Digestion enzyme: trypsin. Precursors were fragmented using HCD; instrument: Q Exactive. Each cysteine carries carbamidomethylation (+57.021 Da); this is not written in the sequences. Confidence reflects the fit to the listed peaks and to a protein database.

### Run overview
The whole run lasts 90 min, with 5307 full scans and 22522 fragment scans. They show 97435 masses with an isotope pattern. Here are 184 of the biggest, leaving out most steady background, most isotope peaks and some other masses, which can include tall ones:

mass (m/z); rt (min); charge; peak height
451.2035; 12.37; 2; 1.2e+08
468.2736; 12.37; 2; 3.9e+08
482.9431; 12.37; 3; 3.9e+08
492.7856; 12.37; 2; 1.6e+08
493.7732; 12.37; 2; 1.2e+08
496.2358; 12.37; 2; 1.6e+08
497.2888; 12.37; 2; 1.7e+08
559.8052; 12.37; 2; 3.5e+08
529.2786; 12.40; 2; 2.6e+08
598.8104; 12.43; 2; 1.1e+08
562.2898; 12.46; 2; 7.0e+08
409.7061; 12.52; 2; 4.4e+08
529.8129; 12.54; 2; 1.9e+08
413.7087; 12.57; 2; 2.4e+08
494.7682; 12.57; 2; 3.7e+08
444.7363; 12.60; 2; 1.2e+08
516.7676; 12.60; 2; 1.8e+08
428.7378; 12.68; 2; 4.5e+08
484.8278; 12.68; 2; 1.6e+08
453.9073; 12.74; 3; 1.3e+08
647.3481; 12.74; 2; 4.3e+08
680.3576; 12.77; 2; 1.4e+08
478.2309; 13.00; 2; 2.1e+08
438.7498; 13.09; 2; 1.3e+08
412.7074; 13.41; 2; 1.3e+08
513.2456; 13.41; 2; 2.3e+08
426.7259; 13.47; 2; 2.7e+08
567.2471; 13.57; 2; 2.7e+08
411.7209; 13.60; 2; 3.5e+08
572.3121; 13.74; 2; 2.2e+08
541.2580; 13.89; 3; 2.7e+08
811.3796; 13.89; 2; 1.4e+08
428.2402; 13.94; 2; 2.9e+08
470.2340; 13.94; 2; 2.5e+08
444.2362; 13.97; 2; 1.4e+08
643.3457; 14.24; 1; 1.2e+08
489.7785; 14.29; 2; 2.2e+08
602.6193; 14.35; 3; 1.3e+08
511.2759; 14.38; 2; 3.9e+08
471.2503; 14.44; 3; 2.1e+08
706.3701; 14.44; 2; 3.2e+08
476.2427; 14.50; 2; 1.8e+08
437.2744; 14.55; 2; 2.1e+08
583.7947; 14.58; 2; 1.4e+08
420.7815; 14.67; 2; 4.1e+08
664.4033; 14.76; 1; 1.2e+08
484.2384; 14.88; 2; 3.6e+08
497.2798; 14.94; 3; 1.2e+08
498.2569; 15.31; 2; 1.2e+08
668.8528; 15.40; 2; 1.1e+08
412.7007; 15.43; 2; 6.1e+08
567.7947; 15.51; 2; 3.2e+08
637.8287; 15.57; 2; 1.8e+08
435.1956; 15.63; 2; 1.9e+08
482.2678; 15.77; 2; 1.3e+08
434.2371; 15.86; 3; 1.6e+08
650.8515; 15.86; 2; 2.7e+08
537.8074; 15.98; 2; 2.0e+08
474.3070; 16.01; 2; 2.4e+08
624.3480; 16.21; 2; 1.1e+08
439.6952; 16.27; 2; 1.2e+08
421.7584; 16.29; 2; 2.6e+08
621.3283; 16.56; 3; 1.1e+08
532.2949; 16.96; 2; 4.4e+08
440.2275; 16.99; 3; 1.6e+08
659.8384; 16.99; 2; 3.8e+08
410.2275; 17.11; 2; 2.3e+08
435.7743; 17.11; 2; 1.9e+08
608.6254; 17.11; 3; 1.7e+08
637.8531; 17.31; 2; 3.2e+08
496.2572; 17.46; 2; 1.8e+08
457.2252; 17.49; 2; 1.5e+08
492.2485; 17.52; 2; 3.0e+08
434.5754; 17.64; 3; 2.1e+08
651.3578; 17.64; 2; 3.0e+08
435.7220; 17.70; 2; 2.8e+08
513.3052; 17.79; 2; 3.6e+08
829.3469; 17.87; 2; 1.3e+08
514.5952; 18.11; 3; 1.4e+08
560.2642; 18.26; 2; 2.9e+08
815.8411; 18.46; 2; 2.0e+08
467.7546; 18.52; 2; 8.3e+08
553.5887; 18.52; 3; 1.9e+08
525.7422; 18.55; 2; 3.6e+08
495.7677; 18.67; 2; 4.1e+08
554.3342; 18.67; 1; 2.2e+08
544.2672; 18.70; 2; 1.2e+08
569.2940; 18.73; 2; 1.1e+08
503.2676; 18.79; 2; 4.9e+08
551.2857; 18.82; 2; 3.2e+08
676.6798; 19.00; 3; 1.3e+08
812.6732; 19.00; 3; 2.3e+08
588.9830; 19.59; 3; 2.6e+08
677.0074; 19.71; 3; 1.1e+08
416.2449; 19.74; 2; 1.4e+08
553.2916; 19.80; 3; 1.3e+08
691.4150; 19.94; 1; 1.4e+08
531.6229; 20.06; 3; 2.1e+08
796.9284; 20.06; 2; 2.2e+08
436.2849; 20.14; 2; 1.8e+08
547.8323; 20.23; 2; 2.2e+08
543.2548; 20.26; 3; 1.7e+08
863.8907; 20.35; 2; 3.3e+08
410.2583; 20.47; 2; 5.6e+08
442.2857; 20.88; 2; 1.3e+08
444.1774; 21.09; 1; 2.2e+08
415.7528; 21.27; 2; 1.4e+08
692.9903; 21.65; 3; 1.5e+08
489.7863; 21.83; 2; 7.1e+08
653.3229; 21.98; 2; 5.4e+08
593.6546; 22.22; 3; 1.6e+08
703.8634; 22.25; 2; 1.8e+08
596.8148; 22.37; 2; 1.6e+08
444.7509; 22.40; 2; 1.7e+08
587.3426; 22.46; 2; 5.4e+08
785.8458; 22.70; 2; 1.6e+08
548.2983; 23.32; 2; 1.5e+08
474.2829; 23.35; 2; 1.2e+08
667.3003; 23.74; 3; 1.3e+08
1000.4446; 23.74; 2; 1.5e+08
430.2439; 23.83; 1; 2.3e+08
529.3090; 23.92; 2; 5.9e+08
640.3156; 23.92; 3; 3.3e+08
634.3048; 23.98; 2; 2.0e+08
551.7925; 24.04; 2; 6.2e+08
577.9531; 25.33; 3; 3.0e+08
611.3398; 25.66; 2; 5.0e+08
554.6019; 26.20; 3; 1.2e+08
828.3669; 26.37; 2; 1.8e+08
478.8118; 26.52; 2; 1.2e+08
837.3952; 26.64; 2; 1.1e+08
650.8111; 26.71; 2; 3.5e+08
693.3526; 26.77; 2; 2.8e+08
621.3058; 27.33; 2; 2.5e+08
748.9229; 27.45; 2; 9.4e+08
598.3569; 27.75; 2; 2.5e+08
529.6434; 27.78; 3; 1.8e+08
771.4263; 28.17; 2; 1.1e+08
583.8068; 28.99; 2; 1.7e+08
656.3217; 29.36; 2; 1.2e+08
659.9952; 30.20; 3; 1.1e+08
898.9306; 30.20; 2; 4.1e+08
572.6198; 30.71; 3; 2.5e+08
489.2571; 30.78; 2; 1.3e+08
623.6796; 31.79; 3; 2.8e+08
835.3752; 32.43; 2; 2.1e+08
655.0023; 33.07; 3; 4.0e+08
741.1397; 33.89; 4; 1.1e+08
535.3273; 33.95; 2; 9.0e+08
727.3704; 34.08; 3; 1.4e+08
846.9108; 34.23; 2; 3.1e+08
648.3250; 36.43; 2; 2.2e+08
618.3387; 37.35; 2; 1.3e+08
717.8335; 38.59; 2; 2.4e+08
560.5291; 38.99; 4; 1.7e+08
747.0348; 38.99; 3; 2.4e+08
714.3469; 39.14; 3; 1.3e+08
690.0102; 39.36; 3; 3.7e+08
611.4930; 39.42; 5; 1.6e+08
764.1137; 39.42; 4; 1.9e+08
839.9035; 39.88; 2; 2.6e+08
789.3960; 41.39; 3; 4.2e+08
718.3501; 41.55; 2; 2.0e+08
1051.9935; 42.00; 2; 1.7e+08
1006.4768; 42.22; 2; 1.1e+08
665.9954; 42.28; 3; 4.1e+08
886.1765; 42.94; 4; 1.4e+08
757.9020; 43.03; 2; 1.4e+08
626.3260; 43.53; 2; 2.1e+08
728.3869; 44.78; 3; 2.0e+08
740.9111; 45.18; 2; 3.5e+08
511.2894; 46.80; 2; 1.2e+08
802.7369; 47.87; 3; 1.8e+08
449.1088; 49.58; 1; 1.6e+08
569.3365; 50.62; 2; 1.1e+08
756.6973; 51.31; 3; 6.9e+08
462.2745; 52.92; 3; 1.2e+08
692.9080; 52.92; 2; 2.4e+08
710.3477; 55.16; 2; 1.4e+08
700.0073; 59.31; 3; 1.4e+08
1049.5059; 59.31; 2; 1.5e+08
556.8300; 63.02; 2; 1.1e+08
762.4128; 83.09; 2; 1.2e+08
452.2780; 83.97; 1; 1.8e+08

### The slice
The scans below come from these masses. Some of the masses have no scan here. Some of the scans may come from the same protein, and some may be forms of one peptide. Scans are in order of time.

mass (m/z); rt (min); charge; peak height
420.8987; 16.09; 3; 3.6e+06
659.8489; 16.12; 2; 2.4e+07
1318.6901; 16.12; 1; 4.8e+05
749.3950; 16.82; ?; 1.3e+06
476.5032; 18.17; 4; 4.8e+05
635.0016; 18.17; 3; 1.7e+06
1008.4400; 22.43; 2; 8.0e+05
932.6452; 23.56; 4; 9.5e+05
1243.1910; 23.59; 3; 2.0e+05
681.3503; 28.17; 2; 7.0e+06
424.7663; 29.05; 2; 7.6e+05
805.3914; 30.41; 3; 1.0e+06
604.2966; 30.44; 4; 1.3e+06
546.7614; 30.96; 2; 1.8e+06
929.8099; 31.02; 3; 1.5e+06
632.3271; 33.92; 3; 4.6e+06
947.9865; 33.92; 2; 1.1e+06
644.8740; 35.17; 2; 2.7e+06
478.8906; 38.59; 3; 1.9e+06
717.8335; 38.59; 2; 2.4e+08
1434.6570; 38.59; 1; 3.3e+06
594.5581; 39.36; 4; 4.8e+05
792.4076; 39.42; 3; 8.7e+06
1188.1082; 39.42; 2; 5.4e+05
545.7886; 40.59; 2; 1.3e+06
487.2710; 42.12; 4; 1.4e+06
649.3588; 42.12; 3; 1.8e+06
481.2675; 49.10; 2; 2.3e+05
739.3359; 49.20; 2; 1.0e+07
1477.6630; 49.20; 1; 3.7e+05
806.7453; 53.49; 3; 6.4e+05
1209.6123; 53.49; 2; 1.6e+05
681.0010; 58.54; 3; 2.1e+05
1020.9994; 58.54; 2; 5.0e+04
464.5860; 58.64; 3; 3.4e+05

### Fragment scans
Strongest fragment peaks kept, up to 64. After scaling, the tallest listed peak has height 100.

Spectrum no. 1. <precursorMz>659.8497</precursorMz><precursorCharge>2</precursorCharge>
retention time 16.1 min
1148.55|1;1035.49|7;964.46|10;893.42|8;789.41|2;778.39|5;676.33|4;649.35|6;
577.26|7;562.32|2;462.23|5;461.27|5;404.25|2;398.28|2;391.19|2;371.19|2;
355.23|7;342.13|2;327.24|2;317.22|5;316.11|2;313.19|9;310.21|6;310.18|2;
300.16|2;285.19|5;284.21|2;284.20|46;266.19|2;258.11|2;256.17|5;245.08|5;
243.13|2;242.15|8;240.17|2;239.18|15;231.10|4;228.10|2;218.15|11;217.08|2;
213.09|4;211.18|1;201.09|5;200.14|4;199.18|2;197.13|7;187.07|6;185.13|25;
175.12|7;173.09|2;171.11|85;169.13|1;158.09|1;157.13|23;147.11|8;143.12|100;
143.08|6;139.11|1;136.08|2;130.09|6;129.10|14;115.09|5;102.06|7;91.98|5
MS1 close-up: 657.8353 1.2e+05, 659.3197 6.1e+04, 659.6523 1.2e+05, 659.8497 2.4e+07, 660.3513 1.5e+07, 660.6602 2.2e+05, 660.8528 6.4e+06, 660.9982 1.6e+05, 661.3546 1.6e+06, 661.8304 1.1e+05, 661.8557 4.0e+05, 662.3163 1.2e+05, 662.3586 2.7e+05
Peak labels: 147.11 y1 +K; 218.15 y2 +A; 317.22 y3 +V; 404.25 y4 +S; 461.27 y5 +G; 562.32 y6 +T; 649.35 y7 +S; 778.39 y8 +E; 893.42 y9 +D; 964.46 y10 +A; 1035.49 y11 +A; 171.11 b2 +GI; 284.20 b3 +L; 355.23 b4 +A; 129.10 y1-H2O; 130.09 y1-NH3; 200.14 y2-H2O; 266.19 b3-H2O; 143.12 a2; 327.24 a4; 115.09 internal AA-CO; 143.08 internal AA; 157.13 internal LA-CO; 185.13 internal LA; 187.07 internal AD; 217.08 internal ES; 245.08 internal DE; 256.17 internal LAA; 258.11 internal AAD; 316.11 internal ADE; 371.19 internal LAAD; 102.06 immonium E
Likeliest peptide: GILAADESTGSVAK [99%]
Probable co-eluting peptide: VAETELVDASER, 2+, precursor 659.83. Ions: 175.12 y1; 300.16 b3; 391.19 y3; 462.23 y4; 577.26 y5; 676.33 y6; 789.41 y7

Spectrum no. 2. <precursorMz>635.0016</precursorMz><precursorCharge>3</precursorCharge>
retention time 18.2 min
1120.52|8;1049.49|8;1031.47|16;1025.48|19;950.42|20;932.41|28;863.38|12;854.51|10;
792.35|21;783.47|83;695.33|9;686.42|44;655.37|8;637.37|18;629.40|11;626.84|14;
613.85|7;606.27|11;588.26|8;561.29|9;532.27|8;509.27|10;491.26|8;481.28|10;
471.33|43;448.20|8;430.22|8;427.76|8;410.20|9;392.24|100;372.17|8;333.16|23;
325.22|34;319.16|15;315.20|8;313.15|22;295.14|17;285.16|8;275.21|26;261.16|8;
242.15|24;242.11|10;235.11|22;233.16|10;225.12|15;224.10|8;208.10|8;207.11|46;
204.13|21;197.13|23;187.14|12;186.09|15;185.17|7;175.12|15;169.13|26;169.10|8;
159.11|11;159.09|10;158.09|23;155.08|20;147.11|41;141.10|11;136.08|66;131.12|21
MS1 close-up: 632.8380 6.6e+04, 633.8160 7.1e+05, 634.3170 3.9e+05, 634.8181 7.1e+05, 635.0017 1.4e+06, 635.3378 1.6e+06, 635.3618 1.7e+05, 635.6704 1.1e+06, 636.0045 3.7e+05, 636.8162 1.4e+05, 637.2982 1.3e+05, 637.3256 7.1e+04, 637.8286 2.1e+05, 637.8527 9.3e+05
Peak labels: 147.11 y1 +K; 275.21 y2 +K; 471.33 y4 +PV; 629.40 y6 +SA; 315.20 y6++; 686.42 y7 +G; 783.47 y8 +P; 392.24 y8++; 854.51 y9 +A; 427.76 y9++; 235.11 b2 +AY; 606.27 b5 +FSH; 792.35 b6 +W; 863.38 b7 +A; 950.42 b8 +S; 1049.49 b9 +V; 1120.52 b10 +A; 588.26 b5-H2O; 932.41 b8-H2O; 1031.47 b9-H2O; 207.11 a2; 141.10 internal AP-CO; 155.08 internal PG; 169.10 internal AP; 169.13 internal PV-CO; 197.13 internal PV; 224.10 internal PGS-H2O; 242.11 internal PGS; 313.15 internal APGS; 325.22 internal PVK; 372.17 internal FSH; 410.20 internal PGSAP; 509.27 internal PGSAPV; 136.08 immonium Y; 159.09 immonium W
Likeliest peptide: AYFSHWASVAPGSAPVKK [99%]
Probable co-eluting peptide: IQSETFIEDGK, 2+, precursor 633.82. Ions: 204.13 y2; 242.15 b2; 319.16 y3; 448.20 y4; 561.29 y5; 1025.48 y9

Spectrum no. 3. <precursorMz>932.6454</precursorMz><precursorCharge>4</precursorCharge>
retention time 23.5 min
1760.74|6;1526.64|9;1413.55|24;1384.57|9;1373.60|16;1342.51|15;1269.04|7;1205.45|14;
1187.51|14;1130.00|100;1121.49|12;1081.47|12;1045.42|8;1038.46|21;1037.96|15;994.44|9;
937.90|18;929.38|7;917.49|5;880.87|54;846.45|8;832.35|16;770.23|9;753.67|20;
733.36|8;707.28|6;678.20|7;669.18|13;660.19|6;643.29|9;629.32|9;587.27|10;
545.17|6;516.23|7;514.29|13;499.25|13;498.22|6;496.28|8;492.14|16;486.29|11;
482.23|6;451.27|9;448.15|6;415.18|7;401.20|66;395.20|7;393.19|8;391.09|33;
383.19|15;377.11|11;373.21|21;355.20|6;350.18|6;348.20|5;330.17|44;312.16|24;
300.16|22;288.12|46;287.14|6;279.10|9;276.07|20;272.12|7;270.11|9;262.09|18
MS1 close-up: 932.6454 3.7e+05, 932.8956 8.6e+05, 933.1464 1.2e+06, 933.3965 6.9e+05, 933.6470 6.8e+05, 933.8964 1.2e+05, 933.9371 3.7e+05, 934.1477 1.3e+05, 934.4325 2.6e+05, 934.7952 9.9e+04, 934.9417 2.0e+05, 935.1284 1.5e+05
Peak labels: 393.19 y3 +SMR; 643.29 y5 +SY; 1045.42 y8 +CNQ; 1205.45 y9 +C; 1342.51 y10 +H; 1413.55 y11 +A; 707.28 y11++; 1526.64 y12 +I; 832.35 y13++ +H; 1760.74 y14 +P; 880.87 y14++; 937.90 y15++ +N; 994.44 y16++ +I; 1037.96 y17++ +S; 1081.47 y18++ +S; 1130.00 y19++ +P; 753.67 y19+++; 1187.51 y20++ +D; 1269.04 y21++ +Y; 330.17 b3 +LTD; 401.20 b4 +A; 514.29 b5 +I; 629.32 b6 +D; 929.38 y15-NH3++; 1121.49 y19-NH3++; 312.16 b3-H2O; 383.19 b4-H2O; 496.28 b5-H2O; 373.21 a4; 486.29 a5; 262.09 internal TC; 270.11 internal TDA-H2O; 272.12 internal PSS; 276.07 internal CD; 279.10 internal DY; 288.12 internal TDA; 300.16 internal DAI; 348.20 internal PHI; 377.11 internal TCD; 391.09 internal CDD; 415.18 internal DAID; 448.15 internal DATC; 492.14 internal TCDD; 499.25 internal PSSIN; 1038.46 y17++ M+1
Likeliest peptide: LTDAIDATCDDYDPSSINPHIAHCCNQSYSMR [99%]

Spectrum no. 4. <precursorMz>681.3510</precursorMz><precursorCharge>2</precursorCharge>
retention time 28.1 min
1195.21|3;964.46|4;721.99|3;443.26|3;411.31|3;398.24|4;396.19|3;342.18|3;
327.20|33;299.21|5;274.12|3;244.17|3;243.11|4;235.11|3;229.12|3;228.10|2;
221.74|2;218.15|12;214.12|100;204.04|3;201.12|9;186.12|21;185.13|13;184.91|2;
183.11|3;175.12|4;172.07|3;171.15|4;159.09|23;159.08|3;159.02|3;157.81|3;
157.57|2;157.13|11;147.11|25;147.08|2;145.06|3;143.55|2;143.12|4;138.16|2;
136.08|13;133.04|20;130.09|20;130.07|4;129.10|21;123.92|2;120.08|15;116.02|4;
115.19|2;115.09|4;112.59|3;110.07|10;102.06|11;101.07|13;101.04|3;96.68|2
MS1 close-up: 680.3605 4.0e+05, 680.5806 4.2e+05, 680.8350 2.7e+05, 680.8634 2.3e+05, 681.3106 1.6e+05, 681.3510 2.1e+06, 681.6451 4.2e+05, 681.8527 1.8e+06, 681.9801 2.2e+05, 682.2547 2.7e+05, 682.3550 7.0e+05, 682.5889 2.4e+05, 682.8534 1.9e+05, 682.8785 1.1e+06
Peak labels: 147.11 y1 +K; 218.15 y2 +A; 964.46 y10; 101.04 b1 +(carb)-G; 214.12 b2 +I; 327.20 b3 +L; 398.24 b4 +A; 129.10 y1-H2O; 130.09 y1-NH3; 201.12 y2-NH3; 443.26 y5-H2O; 186.12 a2; 299.21 a3; 145.06 internal GS; 157.13 internal LA-CO; 159.08 internal TG; 185.13 internal LA; 102.06 immonium E
Likeliest peptide: (carb)-GILAADESTGSVAK [40%]

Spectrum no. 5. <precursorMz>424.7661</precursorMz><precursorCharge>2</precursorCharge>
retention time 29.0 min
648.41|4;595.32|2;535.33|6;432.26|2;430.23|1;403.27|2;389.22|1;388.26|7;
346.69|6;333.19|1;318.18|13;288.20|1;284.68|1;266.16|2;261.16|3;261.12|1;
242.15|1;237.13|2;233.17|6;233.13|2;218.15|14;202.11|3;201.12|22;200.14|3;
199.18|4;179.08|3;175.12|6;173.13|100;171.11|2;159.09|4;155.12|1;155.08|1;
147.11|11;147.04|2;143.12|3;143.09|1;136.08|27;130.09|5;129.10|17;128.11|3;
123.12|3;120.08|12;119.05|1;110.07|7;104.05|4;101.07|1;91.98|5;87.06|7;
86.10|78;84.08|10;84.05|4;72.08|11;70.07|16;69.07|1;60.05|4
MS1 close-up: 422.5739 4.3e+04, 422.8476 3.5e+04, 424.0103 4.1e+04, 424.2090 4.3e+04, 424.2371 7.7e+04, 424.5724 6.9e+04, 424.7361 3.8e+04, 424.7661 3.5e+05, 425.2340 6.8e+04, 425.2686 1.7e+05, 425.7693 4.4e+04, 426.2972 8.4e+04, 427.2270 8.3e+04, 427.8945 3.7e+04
Peak labels: 147.11 y1 +K; 218.15 y2 +A; 388.26 y4 +GI; 535.33 y5 +F; 648.41 y6 +L; 201.12 b2 +SL; 129.10 y1-H2O; 130.09 y1-NH3; 200.14 y2-H2O; 60.05 a1; 173.13 a2; 143.12 internal GI-CO; 171.11 internal GI; 233.17 internal LF-CO; 242.15 internal GIA; 261.16 internal LF; 318.18 internal LFG; 389.22 internal FGIA; 84.08 immonium K-NH3; 86.10 immonium L/I; 120.08 immonium F
Likeliest peptide: SLLFGIAK [95%]

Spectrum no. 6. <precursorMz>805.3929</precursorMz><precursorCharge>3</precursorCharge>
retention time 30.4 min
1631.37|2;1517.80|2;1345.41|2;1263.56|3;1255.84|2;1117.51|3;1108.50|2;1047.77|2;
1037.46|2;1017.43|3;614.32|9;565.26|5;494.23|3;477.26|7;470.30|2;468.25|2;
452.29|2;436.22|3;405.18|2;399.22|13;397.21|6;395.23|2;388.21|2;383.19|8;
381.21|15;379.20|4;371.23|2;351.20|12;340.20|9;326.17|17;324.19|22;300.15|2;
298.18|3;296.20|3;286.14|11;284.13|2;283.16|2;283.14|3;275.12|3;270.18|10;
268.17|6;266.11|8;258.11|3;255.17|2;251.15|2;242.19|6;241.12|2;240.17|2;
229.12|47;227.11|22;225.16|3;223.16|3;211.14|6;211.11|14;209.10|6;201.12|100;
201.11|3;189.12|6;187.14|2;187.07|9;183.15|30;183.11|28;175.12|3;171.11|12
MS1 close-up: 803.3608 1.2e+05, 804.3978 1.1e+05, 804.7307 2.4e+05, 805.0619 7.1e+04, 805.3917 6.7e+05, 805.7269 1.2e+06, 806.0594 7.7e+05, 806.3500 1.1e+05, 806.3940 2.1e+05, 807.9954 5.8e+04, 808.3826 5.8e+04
Peak labels: 227.11 y2 +AH; 340.20 y3 +I; 477.26 y4 +H; 614.32 y5 +H; 1017.43 y8 +CQD; 1263.56 y10 +FV; 229.12 b2 +EV; 399.22 b4 +LG; 209.10 y2-H2O; 211.11 b2-H2O; 324.19 b3-H2O; 381.21 b4-H2O; 201.12 a2; 371.23 a4; 171.11 internal LG; 183.15 internal PI-CO; 187.07 internal EG; 211.14 internal PI; 223.16 internal HI-CO; 251.15 internal HI; 258.11 internal DAA; 266.11 internal EGP-H2O; 268.17 internal GPI; 270.18 internal VLG; 275.12 internal HH; 284.13 internal EGP; 286.14 internal GVE; 300.15 internal IDA; 326.17 internal PID; 383.19 internal VEGP; 388.21 internal HHI; 397.21 internal EGPI; 405.18 internal DAAF; 468.25 internal PIDAA
Likeliest peptide: EVLGVEGPIDAAFVCQDHHIAH [90%]

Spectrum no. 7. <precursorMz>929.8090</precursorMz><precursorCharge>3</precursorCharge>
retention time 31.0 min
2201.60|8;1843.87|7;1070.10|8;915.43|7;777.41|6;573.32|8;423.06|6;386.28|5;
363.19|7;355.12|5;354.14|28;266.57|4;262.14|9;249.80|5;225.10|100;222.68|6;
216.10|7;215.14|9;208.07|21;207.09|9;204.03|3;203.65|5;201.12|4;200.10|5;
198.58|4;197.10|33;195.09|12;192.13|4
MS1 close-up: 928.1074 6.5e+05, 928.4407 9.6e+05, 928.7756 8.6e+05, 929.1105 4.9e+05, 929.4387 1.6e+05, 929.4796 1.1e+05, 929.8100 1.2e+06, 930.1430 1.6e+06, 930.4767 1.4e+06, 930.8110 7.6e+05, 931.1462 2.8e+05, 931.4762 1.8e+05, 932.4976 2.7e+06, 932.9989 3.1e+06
Peak labels: 262.14 y2 +DK; 363.19 y3 +T; 573.32 y5 +PL; 225.10 b2 +SH; 354.14 b3 +E; 207.09 b2-H2O; 197.10 a2; 200.10 internal QA; 201.12 internal IS; 215.14 internal IT; 216.10 internal SQ
Likeliest peptide: SHELISQAQGYLEEGKTEITPLTDK [60%]

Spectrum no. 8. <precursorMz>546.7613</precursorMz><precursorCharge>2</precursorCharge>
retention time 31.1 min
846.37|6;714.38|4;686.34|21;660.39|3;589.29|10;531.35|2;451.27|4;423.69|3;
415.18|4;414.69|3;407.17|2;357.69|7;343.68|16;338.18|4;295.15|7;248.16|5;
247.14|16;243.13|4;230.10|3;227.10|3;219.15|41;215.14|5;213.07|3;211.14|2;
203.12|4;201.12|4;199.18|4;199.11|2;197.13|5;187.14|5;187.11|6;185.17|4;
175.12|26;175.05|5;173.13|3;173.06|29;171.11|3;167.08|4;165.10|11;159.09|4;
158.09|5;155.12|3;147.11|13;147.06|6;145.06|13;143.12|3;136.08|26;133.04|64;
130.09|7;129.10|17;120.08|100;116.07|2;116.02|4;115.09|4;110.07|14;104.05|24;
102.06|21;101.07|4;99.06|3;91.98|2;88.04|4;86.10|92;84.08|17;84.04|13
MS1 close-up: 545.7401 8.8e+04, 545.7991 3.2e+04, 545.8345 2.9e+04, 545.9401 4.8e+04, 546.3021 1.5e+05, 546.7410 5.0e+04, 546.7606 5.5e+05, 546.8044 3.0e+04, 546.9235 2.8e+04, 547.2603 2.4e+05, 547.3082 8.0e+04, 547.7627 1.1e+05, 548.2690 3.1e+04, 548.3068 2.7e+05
Peak labels: 175.12 y1 +R; 589.29 y4 +PWM; 295.15 y4++; 686.34 y5 +P; 343.68 y5++; 846.37 y6 +C; 423.69 y6++; 247.14 b2 +VF; 407.17 b3 +C; 158.09 y1-NH3; 219.15 a2; 104.05 immonium M; 120.08 immonium F; 133.04 immonium C(cam); 159.09 immonium W
Likeliest peptide: VFCPPWMR [95%]

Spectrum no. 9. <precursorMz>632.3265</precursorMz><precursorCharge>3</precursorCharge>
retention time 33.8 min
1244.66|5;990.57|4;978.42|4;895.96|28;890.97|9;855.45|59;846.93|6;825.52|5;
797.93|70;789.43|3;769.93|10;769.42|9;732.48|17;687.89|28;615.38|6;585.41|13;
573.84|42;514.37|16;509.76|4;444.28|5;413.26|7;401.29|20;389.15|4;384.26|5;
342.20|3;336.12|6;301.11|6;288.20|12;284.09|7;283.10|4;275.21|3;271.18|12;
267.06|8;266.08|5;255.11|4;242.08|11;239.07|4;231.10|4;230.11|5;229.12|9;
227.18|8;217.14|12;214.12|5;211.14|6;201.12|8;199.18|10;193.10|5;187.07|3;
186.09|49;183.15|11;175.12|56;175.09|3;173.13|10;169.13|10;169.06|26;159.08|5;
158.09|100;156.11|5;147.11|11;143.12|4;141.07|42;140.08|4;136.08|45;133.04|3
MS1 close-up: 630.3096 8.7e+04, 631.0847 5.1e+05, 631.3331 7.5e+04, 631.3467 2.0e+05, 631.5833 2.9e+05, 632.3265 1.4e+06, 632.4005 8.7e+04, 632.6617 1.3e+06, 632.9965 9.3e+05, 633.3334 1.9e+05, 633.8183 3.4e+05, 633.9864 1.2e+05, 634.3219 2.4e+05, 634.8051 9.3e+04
Peak labels: 175.12 y1 +R; 288.20 y2 +I; 401.29 y3 +I; 514.37 y4 +I; 585.41 y5 +A; 732.48 y6 +F; 990.57 y8 +EE; 573.84 y9++ +R; 687.89 y11++ +ID; 769.42 y12++ +Y; 797.93 y13++ +G; 855.45 y14++ +D; 890.97 y15++ +A; 186.09 b2 +NA; 301.11 b3 +D; 271.18 y2-NH3; 384.26 y3-NH3; 1244.66 y10-NH3; 789.43 y13-NH3++; 846.93 y14-NH3++; 169.06 b2-NH3; 283.10 b3-H2O; 284.09 b3-NH3; 158.09 a2; 159.08 internal AD-CO; 187.07 internal AD; 199.18 internal II-CO; 201.12 internal ID-CO; 227.18 internal II; 229.12 internal ID; 336.12 internal DGY; 136.08 immonium Y; 769.93 y12++ M+1
Likeliest peptide: NADGYIDREEFAIIIR [99%]

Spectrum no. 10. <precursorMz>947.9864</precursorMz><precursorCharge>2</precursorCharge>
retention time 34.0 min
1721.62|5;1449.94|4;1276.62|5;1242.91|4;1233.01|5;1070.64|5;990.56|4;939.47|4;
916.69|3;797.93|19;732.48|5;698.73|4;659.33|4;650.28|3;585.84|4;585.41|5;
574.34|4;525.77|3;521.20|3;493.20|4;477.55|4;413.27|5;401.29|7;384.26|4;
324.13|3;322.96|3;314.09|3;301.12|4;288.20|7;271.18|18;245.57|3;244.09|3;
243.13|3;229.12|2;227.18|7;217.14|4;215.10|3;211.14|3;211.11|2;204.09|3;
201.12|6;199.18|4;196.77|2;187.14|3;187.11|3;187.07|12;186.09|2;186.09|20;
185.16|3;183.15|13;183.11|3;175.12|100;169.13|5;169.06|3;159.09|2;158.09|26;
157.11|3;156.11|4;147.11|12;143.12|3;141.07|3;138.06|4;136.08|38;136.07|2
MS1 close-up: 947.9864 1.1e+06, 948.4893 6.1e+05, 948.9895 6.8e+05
The same neutral mass as scan 9, at another charge and at about the same time. Shared peaks include that scan's b3, y1, y2, y3, y5, y6, y8 and y13++.
Peak labels: 175.12 y1 +R; 288.20 y2 +I; 401.29 y3 +I; 585.41 y5 +AI; 732.48 y6 +F; 990.56 y8 +EE; 797.93 y13++; 186.09 b2 +NA; 301.12 b3 +D; 521.20 b5 +GY; 157.11 y1-H2O; 271.18 y2-NH3; 384.26 y3-NH3; 169.06 b2-NH3; 158.09 a2; 493.20 a5; 939.47 p-NH3++; 187.07 internal AD; 199.18 internal II-CO; 201.12 internal ID-CO; 227.18 internal II; 229.12 internal ID; 244.09 internal ADG; 136.08 immonium Y
Likeliest peptide: NADGYIDREEFAIIIR [99%]

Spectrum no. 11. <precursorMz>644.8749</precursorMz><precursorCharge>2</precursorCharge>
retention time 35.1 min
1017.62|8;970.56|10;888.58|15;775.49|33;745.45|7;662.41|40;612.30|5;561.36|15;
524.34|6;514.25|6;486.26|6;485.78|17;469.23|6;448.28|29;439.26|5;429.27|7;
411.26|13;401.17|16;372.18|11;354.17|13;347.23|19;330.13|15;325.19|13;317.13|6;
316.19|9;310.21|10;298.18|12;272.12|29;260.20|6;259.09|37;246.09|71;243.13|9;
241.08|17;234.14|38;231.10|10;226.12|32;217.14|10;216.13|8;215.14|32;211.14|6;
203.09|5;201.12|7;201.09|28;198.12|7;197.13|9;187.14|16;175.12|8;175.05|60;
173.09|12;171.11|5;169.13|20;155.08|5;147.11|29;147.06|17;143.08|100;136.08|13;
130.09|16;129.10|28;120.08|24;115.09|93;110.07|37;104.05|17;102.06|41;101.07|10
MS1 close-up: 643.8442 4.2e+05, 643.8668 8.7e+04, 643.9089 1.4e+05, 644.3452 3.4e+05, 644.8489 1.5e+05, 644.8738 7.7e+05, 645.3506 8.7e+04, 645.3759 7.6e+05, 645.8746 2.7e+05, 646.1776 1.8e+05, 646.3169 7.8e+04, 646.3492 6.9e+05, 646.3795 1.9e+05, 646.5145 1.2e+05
Peak labels: 147.11 y1 +K; 234.14 y2 +S; 347.23 y3 +L; 448.28 y4 +T; 561.36 y5 +L; 662.41 y6 +T; 775.49 y7 +L; 888.58 y8 +L; 1017.62 y9 +E; 143.08 b2 +AA; 272.12 b3 +E; 401.17 b4 +E; 514.25 b5 +L; 129.10 y1-H2O; 130.09 y1-NH3; 216.13 y2-H2O; 115.09 a2; 486.26 a5; 298.18 internal TLT-H2O; 316.19 internal TLT; 330.13 internal AEE; 354.17 internal EEL-H2O; 372.18 internal EEL; 429.27 internal LTLT; 102.06 immonium E
Likeliest peptide: AAEELLTLTLSK [99%]

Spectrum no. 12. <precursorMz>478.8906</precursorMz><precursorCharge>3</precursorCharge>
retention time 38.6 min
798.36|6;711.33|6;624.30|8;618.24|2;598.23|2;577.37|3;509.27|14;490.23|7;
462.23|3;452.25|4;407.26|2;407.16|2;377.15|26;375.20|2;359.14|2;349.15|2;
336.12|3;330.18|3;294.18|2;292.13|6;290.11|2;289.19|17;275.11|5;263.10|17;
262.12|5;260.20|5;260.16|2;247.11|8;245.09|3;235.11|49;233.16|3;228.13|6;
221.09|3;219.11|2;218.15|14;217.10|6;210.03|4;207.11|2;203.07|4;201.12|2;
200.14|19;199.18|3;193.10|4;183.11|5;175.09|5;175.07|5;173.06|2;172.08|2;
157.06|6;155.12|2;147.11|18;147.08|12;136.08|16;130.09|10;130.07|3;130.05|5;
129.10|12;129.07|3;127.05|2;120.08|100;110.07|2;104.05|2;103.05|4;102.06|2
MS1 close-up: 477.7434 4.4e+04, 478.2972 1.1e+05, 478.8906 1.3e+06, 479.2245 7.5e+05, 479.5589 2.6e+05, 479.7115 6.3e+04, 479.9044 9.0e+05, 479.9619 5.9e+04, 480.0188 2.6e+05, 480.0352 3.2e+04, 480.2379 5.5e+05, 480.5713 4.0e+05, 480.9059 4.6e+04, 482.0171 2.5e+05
Peak labels: 147.11 y1 +K; 218.15 y2 +A; 289.19 y3 +A; 452.25 y4 +Y; 509.27 y5 +G; 624.30 y6 +D; 711.33 y7 +S; 798.36 y8 +S; 263.10 b2 +DF; 377.15 b3 +N; 490.23 b4 +L; 129.10 y1-H2O; 130.09 y1-NH3; 200.14 y2-H2O; 201.12 y2-NH3; 245.09 b2-H2O; 359.14 b3-H2O; 235.11 a2; 349.15 a3; 462.23 a4; 147.08 internal SS-CO; 157.06 internal SS-H2O; 173.06 internal DG; 175.07 internal SS; 193.10 internal GY-CO; 203.07 internal SD; 221.09 internal GY; 228.13 internal NL; 262.12 internal FN; 292.13 internal GYA; 336.12 internal DGY; 375.20 internal FNL; 407.16 internal DGYA; 120.08 immonium F; 136.08 immonium Y
Likeliest peptide: DFNLFSSDGYAAK [99%]

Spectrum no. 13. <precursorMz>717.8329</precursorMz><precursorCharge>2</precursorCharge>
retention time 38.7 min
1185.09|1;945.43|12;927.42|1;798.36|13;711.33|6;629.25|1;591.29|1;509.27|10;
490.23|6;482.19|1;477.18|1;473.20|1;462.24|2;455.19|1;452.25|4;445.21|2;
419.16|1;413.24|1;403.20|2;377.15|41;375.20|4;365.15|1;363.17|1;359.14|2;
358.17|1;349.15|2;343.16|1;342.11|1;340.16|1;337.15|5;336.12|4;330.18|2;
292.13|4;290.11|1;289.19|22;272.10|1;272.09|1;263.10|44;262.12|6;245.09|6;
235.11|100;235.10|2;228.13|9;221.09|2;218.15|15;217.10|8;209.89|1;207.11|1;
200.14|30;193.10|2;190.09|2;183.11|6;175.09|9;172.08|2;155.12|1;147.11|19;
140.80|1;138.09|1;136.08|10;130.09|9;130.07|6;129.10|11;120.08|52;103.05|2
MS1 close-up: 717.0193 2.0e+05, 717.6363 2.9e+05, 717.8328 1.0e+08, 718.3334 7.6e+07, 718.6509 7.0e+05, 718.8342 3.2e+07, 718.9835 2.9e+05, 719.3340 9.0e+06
The same neutral mass as scan 12, at another charge and at about the same time. The peaks in common include that scan's b4, y1, y2, y3, y4, y5, y7 and y8.
Peak labels: 147.11 y1 +K; 218.15 y2 +A; 289.19 y3 +A; 452.25 y4 +Y; 509.27 y5 +G; 711.33 y7 +SD; 798.36 y8 +S; 945.43 y9 +F; 263.10 b2 +DF; 377.15 b3 +N; 490.23 b4 +L; 129.10 y1-H2O; 130.09 y1-NH3; 200.14 y2-H2O; 927.42 y9-H2O; 245.09 b2-H2O; 359.14 b3-H2O; 473.20 b4-NH3; 235.11 a2; 349.15 a3; 462.24 a4; 193.10 internal GY-CO; 221.09 internal GY; 228.13 internal NL; 262.12 internal FN; 292.13 internal GYA; 336.12 internal DGY; 363.17 internal GYAA; 375.20 internal FNL; 120.08 immonium F; 136.08 immonium Y
Likeliest peptide: DFNLFSSDGYAAK [99%]

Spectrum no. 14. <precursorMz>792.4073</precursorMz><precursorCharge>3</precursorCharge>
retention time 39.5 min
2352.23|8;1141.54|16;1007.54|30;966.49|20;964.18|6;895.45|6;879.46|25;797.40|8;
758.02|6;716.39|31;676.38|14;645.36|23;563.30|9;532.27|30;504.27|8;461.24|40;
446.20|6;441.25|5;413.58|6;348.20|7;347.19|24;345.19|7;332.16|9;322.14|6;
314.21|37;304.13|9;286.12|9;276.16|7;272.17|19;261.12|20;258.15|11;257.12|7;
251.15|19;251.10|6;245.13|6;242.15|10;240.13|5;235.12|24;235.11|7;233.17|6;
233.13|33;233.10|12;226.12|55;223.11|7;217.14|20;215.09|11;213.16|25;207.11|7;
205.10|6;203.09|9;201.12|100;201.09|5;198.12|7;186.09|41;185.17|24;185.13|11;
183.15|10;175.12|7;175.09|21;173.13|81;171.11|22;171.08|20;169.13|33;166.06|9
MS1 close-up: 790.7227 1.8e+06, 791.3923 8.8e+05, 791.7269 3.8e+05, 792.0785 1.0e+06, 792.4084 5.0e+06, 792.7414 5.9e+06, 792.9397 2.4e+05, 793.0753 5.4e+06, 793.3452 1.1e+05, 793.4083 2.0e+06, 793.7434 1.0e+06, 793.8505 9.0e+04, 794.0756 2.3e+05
Peak labels: 276.16 y2 +EK; 347.19 y3 +A; 461.24 y4 +N; 532.27 y5 +A; 645.36 y6 +L; 716.39 y7 +A; 879.46 y8 +Y; 966.49 y9 +S; 348.20 b3 +LPH; 676.38 b6 +LTN; 1007.54 b9 +PYA; 504.27 b9++; 258.15 y2-H2O; 183.15 a2; 242.15 internal AVA; 257.12 internal ANA; 286.12 internal AMT-H2O; 304.13 internal AMT; 322.14 internal SYA; 332.16 internal PYA; 446.20 internal NPYA; 563.30 internal PHLTN
Likeliest peptide: LPHLTNPYAVAMTSYALANAEK [99%]

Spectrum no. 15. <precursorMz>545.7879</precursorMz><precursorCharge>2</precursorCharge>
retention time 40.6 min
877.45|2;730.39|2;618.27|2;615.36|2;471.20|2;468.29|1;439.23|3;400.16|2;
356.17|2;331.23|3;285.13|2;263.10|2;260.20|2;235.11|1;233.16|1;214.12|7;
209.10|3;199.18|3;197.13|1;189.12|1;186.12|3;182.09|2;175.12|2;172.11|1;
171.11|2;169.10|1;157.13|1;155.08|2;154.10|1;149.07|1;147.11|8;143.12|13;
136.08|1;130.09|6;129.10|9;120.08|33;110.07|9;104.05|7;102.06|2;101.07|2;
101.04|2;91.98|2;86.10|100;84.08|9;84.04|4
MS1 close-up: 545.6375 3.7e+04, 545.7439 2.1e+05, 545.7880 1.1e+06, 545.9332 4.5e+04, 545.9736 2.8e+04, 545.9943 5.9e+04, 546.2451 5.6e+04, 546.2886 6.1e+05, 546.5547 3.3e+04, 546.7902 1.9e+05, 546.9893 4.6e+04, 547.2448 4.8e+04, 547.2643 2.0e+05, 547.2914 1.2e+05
Peak labels: 147.11 y1 +K; 260.20 y2 +L; 331.23 y3 +A; 468.29 y4 +H; 615.36 y5 +F; 730.39 y6 +D; 877.45 y7 +F; 439.23 y7++; 101.04 b1 +(carb)-G; 214.12 b2 +I; 129.10 y1-H2O; 130.09 y1-NH3; 186.12 a2; 209.10 internal HA; 235.11 internal FD-CO; 263.10 internal FD; 285.13 internal FH; 356.17 internal FHA; 400.16 internal DFH; 471.20 internal DFHA; 84.08 immonium K-NH3; 86.10 immonium L/I; 110.07 immonium H; 120.08 immonium F
Likeliest peptide: (carb)-GIFDFHALK [85%]

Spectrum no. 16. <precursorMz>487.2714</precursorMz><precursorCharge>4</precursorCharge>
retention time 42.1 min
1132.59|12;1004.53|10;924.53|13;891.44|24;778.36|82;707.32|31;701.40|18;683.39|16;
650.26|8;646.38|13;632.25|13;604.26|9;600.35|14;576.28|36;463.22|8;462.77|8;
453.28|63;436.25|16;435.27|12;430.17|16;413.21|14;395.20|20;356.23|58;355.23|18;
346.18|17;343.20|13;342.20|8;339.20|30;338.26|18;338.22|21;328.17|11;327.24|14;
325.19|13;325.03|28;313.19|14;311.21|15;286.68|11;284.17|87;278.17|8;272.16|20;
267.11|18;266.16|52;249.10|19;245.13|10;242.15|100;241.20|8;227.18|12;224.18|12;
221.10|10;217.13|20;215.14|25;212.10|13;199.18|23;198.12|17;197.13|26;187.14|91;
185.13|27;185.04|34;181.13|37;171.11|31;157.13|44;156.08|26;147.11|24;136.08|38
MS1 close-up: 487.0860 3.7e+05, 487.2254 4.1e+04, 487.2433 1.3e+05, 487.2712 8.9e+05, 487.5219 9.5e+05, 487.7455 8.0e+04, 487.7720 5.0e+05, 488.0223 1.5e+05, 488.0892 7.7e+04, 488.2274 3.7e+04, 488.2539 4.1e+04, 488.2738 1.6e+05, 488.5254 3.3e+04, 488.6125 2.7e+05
Peak labels: 147.11 y1 +K; 284.17 y2 +H; 413.21 y3 +E; 576.28 y4 +Y; 707.32 y5 +M; 778.36 y6 +A; 891.44 y7 +I; 1004.53 y8 +L; 1132.59 y10 +GA; 356.23 b3 +KLN; 453.28 b4 +P; 600.35 b5 +F; 701.40 b6 +T; 436.25 b8++ +LG; 266.16 y2-H2O; 395.20 y3-H2O; 224.18 b2-H2O; 338.22 b3-H2O; 339.20 b3-NH3; 435.27 b4-H2O; 683.39 b6-H2O; 342.20 b6-H2O++; 924.53 b9-H2O; 462.77 b9-H2O++; 157.13 internal AL-CO; 171.11 internal LG; 185.13 internal AL; 187.14 internal TL-CO; 197.13 internal TL-H2O; 199.18 internal LI-CO; 212.10 internal NP; 215.14 internal TL; 217.13 internal PF-CO; 227.18 internal LI; 242.15 internal LGA; 245.13 internal PF; 249.10 internal EH-H2O; 267.11 internal EH; 272.16 internal TLG; 325.19 internal LNP; 328.17 internal PFT-H2O; 343.20 internal TLGA; 346.18 internal PFT; 355.23 internal LGAL; 430.17 internal YEH; 136.08 immonium Y
Likeliest peptide: KLNPFTLGALIAMYEHK [99%]

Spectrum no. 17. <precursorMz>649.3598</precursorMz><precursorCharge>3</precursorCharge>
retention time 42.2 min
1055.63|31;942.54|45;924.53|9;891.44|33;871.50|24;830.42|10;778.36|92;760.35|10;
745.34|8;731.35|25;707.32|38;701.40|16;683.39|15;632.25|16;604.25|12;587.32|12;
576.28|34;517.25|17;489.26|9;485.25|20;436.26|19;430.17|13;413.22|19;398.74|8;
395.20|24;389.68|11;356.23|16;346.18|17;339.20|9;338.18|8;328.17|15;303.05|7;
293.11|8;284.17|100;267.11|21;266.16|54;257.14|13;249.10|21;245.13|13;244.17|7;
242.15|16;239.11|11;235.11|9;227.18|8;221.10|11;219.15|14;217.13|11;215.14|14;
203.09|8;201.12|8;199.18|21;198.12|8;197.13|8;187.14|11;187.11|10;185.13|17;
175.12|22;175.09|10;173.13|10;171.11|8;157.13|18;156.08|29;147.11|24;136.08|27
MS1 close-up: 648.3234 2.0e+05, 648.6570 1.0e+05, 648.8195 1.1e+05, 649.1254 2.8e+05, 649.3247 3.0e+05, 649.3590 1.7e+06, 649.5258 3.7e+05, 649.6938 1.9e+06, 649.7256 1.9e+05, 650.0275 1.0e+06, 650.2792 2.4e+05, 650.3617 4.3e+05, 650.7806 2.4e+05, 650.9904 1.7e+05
Same neutral mass as scan 16, in a different charge state and at about the same time. The peaks in common include that scan's b8++, y1, y2, y3, y4, y5, y6 and y7.
Peak labels: 147.11 y1 +K; 284.17 y2 +H; 413.22 y3 +E; 576.28 y4 +Y; 707.32 y5 +M; 778.36 y6 +A; 389.68 y6++; 891.44 y7 +I; 356.23 b3 +KLN; 701.40 b6 +PFT; 871.50 b8 +LG; 436.26 b8++; 942.54 b9 +A; 1055.63 b10 +L; 266.16 y2-H2O; 395.20 y3-H2O; 760.35 y6-H2O; 339.20 b3-NH3; 683.39 b6-H2O; 398.74 b7-H2O++; 924.53 b9-H2O; 157.13 internal AL-CO; 171.11 internal LG; 175.09 internal AM-CO; 185.13 internal AL; 187.14 internal TL-CO; 197.13 internal TL-H2O; 199.18 internal LI-CO; 203.09 internal AM; 215.14 internal TL; 217.13 internal PF-CO; 227.18 internal LI; 239.11 internal EH-CO; 242.15 internal LGA; 245.13 internal PF; 249.10 internal EH-H2O; 267.11 internal EH; 293.11 internal YE; 328.17 internal PFT-H2O; 346.18 internal PFT; 430.17 internal YEH; 587.32 internal PFTLGA; 136.08 immonium Y
Likeliest peptide: KLNPFTLGALIAMYEHK [99%]

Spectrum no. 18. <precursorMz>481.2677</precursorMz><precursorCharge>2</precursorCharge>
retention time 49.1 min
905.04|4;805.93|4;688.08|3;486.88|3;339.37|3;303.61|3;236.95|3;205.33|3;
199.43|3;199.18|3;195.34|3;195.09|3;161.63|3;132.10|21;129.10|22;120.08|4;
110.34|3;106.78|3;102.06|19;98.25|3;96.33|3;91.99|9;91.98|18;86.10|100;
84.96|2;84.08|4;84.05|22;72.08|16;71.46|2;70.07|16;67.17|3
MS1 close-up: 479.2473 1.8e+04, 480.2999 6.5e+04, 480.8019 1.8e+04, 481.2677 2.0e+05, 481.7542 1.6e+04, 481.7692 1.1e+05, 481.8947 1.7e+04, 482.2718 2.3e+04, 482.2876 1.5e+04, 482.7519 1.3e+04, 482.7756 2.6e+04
Peak labels: none
Likeliest peptide: none found

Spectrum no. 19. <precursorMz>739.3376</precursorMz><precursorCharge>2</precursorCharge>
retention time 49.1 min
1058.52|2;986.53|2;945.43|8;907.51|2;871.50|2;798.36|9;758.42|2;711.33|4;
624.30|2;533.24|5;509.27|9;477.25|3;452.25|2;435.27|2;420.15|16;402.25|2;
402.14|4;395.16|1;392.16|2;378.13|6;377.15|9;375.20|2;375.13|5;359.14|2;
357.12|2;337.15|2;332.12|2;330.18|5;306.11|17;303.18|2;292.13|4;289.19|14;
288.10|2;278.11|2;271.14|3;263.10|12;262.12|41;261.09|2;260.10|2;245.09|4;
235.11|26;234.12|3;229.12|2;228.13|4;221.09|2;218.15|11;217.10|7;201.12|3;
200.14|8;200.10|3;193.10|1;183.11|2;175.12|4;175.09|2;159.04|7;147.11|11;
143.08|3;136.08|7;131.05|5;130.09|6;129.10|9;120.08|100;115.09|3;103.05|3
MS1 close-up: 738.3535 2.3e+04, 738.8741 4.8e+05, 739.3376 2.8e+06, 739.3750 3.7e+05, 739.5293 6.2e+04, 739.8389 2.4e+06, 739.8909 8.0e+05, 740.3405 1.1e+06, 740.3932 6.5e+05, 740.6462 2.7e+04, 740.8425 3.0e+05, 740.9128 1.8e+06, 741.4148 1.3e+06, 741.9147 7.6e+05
Against scan 13, the neutral mass is about 43.01 Da heavier. Shared peaks include scan 13's y1, y2, y3, y4, y5, y7, y8 and y9. Shifted by that mass: that scan's b2 to 306.11, b3 to 420.15, b4 to 533.24.
Peak labels: 147.11 y1 +K; 218.15 y2 +A; 289.19 y3 +A; 452.25 y4 +Y; 509.27 y5 +G; 624.30 y6 +D; 711.33 y7 +S; 798.36 y8 +S; 945.43 y9 +F; 1058.52 y10 +L; 159.04 b1 +(carb)-D; 306.11 b2 +F; 420.15 b3 +N; 533.24 b4 +L; 129.10 y1-H2O; 130.09 y1-NH3; 200.14 y2-H2O; 201.12 y2-NH3; 288.10 b2-H2O; 402.14 b3-H2O; 131.05 a1; 278.11 a2; 392.16 a3; 115.09 internal AA-CO; 143.08 internal AA; 193.10 internal GY-CO; 217.10 internal FS-H2O; 221.09 internal GY; 228.13 internal NL; 234.12 internal FN-CO; 235.11 internal FS; 262.12 internal FN; 292.13 internal GYA; 375.20 internal FNL; 120.08 immonium F; 136.08 immonium Y
Likeliest peptide: (carb)-DFNLFSSDGYAAK [90%]

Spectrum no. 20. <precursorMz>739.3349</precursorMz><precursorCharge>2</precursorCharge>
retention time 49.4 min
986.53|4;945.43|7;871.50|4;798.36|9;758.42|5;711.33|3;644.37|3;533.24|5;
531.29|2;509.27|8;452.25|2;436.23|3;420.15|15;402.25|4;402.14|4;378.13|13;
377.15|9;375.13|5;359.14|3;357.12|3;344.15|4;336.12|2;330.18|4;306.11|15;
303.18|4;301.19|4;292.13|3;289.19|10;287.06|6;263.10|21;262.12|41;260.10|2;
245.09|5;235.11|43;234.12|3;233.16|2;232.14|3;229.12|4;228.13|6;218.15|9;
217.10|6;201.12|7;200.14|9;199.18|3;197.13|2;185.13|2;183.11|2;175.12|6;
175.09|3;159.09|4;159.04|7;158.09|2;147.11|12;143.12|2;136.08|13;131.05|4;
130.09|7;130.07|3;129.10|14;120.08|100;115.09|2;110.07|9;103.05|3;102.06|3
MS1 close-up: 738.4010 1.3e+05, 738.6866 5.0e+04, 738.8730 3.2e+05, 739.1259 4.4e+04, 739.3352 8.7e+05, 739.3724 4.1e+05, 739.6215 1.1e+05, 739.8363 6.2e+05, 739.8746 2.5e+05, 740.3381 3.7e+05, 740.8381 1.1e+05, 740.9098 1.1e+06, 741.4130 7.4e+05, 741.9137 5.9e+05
The same precursor as scan 19 and at about the same time. Recurring here: scan 19's y1, y2, y3, y4, y5, y7, y8 and y9.
Peak labels: 147.11 y1 +K; 218.15 y2 +A; 289.19 y3 +A; 452.25 y4 +Y; 509.27 y5 +G; 711.33 y7 +SD; 798.36 y8 +S; 945.43 y9 +F; 159.04 b1 +(carb)-D; 306.11 b2 +F; 420.15 b3 +N; 533.24 b4 +L; 129.10 y1-H2O; 130.09 y1-NH3; 200.14 y2-H2O; 201.12 y2-NH3; 402.14 b3-H2O; 131.05 a1; 217.10 internal FS-H2O; 228.13 internal NL; 234.12 internal FN-CO; 235.11 internal FS; 262.12 internal FN; 292.13 internal GYA; 336.12 internal DGY; 120.08 immonium F; 136.08 immonium Y
Likeliest peptide: (carb)-DFNLFSSDGYAAK [85%]

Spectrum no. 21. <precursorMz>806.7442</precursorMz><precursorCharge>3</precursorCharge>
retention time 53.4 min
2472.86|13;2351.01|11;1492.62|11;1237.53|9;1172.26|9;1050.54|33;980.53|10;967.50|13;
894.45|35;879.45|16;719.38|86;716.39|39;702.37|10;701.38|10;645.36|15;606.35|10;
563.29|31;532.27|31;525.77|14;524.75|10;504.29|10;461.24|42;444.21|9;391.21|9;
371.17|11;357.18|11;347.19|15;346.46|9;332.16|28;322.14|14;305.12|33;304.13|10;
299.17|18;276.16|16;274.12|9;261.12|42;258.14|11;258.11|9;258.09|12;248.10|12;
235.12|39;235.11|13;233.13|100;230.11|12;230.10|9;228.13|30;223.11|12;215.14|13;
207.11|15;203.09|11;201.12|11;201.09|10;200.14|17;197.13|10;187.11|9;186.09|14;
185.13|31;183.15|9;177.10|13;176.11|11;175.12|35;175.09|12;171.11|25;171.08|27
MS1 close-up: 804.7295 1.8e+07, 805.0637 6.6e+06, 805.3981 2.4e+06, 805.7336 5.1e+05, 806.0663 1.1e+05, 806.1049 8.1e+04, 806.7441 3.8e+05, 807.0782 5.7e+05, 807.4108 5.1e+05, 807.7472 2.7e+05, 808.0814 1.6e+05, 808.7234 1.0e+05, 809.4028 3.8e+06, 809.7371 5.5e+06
Against scan 14, the neutral mass is about 43.01 Da heavier. Recurring here: that scan's y2, y3, y4, y5, y6, y7 and y8. Shifted by that mass, divided by the ion's charge: that scan's b3 to 391.21, b6 to 719.38, b9 to 1050.54, b9++ to 525.77.
Peak labels: 276.16 y2 +EK; 347.19 y3 +A; 461.24 y4 +N; 532.27 y5 +A; 645.36 y6 +L; 716.39 y7 +A; 879.45 y8 +Y; 391.21 b3 +(carb)-LPH; 504.29 b4 +L; 719.38 b6 +TN; 1050.54 b9 +PYA; 525.77 b9++; 258.14 y2-H2O; 444.21 y4-NH3; 701.38 b6-H2O; 299.17 internal LAN; 304.13 internal AMT; 322.14 internal SYA; 332.16 internal PYA; 563.29 internal PHLTN
Likeliest peptide: (carb)-LPHLTNPYAVAMTSYALANAEK [85%]

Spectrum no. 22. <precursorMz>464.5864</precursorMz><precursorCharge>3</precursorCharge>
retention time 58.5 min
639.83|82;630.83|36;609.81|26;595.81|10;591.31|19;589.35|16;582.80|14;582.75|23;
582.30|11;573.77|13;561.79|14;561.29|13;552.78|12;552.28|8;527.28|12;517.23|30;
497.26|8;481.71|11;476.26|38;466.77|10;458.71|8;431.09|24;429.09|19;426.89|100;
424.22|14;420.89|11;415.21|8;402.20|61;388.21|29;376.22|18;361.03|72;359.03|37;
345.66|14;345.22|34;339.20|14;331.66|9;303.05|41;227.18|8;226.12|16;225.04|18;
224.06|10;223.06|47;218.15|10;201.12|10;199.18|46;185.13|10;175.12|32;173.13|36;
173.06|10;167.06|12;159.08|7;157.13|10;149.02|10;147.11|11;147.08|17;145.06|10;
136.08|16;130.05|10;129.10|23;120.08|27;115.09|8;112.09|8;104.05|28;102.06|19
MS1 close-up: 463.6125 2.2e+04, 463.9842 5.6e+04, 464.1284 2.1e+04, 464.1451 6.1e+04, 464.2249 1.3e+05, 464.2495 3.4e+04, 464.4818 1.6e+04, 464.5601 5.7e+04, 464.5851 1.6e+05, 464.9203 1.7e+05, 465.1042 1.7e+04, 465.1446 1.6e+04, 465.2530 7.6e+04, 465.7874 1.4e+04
Peak labels: 175.12 y1 +R; 345.22 y3 +GL; 476.26 y4 +M; 589.35 y5 +I; 527.28 y9++; 591.31 y10++ +Q; 639.83 y11++ +P; 426.89 y11+++; 339.20 b3 +IPQ; 582.30 y10-H2O++; 582.80 y10-NH3++; 630.83 y11-H2O++; 104.05 immonium M; 112.09 immonium R-NH3
Likeliest peptide: IPQLIAEIMGLR + a calcium ion in place of two protons (+37.947 Da) (site open) [90%]

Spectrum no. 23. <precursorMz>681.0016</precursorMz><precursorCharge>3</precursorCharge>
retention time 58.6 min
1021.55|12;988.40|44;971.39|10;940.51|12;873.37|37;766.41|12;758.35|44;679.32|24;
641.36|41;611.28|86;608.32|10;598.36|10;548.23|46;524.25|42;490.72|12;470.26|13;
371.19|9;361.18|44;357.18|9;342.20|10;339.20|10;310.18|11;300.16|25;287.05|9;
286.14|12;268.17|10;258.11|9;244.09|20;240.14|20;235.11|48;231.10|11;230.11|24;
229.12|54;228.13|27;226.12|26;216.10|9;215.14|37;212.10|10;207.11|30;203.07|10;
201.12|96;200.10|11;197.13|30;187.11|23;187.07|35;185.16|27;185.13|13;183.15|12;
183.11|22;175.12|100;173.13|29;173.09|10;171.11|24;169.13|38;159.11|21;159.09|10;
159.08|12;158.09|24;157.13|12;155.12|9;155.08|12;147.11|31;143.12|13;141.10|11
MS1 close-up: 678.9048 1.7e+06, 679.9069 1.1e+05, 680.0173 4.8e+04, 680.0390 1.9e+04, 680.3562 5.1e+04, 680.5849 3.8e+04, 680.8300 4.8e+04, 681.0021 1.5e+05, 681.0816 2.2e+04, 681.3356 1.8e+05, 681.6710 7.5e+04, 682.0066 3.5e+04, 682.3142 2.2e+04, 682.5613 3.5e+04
Peak labels: 175.12 y1 +R; 361.18 y3 +GE; 524.25 y4 +Y; 611.28 y5 +S; 758.35 y6 +F; 873.37 y7 +D; 988.40 y8 +D; 641.36 b5; 940.51 b8 +LAD; 158.09 y1-NH3; 268.17 b2-NH3; 300.16 internal LAD; 357.18 internal EQV; 371.19 internal LEQ; 470.26 internal LEQV
Likeliest peptide: (carb)-KLEQVLADLDDFSYGER [90%]

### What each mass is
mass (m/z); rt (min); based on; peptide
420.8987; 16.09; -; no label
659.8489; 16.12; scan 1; GILAADESTGSVAK
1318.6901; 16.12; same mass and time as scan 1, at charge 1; GILAADESTGSVAK
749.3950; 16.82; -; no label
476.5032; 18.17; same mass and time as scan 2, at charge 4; AYFSHWASVAPGSAPVKK
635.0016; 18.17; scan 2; AYFSHWASVAPGSAPVKK
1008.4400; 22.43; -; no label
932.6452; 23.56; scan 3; LTDAIDATCDDYDPSSINPHIAHCCNQSYSMR
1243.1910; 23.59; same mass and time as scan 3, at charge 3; LTDAIDATCDDYDPSSINPHIAHCCNQSYSMR
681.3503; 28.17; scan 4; (carb)-GILAADESTGSVAK (only a guess)
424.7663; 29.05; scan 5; SLLFGIAK
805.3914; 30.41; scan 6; EVLGVEGPIDAAFVCQDHHIAH
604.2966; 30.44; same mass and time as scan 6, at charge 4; EVLGVEGPIDAAFVCQDHHIAH
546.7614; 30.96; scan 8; VFCPPWMR
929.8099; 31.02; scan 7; SHELISQAQGYLEEGKTEITPLTDK (uncertain)
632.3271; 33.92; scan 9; NADGYIDREEFAIIIR
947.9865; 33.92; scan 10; NADGYIDREEFAIIIR
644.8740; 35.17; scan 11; AAEELLTLTLSK
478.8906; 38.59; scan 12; DFNLFSSDGYAAK
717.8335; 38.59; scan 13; DFNLFSSDGYAAK
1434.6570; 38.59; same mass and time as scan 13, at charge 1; DFNLFSSDGYAAK
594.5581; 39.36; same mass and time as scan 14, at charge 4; LPHLTNPYAVAMTSYALANAEK
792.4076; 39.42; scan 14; LPHLTNPYAVAMTSYALANAEK
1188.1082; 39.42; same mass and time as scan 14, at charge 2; LPHLTNPYAVAMTSYALANAEK
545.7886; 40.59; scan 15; (carb)-GIFDFHALK
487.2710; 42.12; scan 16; KLNPFTLGALIAMYEHK
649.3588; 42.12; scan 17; KLNPFTLGALIAMYEHK
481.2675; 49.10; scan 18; no label
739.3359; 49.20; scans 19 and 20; (carb)-DFNLFSSDGYAAK
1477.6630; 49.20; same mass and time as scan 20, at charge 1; (carb)-DFNLFSSDGYAAK
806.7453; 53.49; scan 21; (carb)-LPHLTNPYAVAMTSYALANAEK
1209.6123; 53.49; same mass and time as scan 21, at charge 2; (carb)-LPHLTNPYAVAMTSYALANAEK
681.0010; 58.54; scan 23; (carb)-KLEQVLADLDDFSYGER
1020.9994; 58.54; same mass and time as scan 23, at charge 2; (carb)-KLEQVLADLDDFSYGER
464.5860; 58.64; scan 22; IPQLIAEIMGLR plus a calcium ion in place of two protons (+37.947 Da), site not determined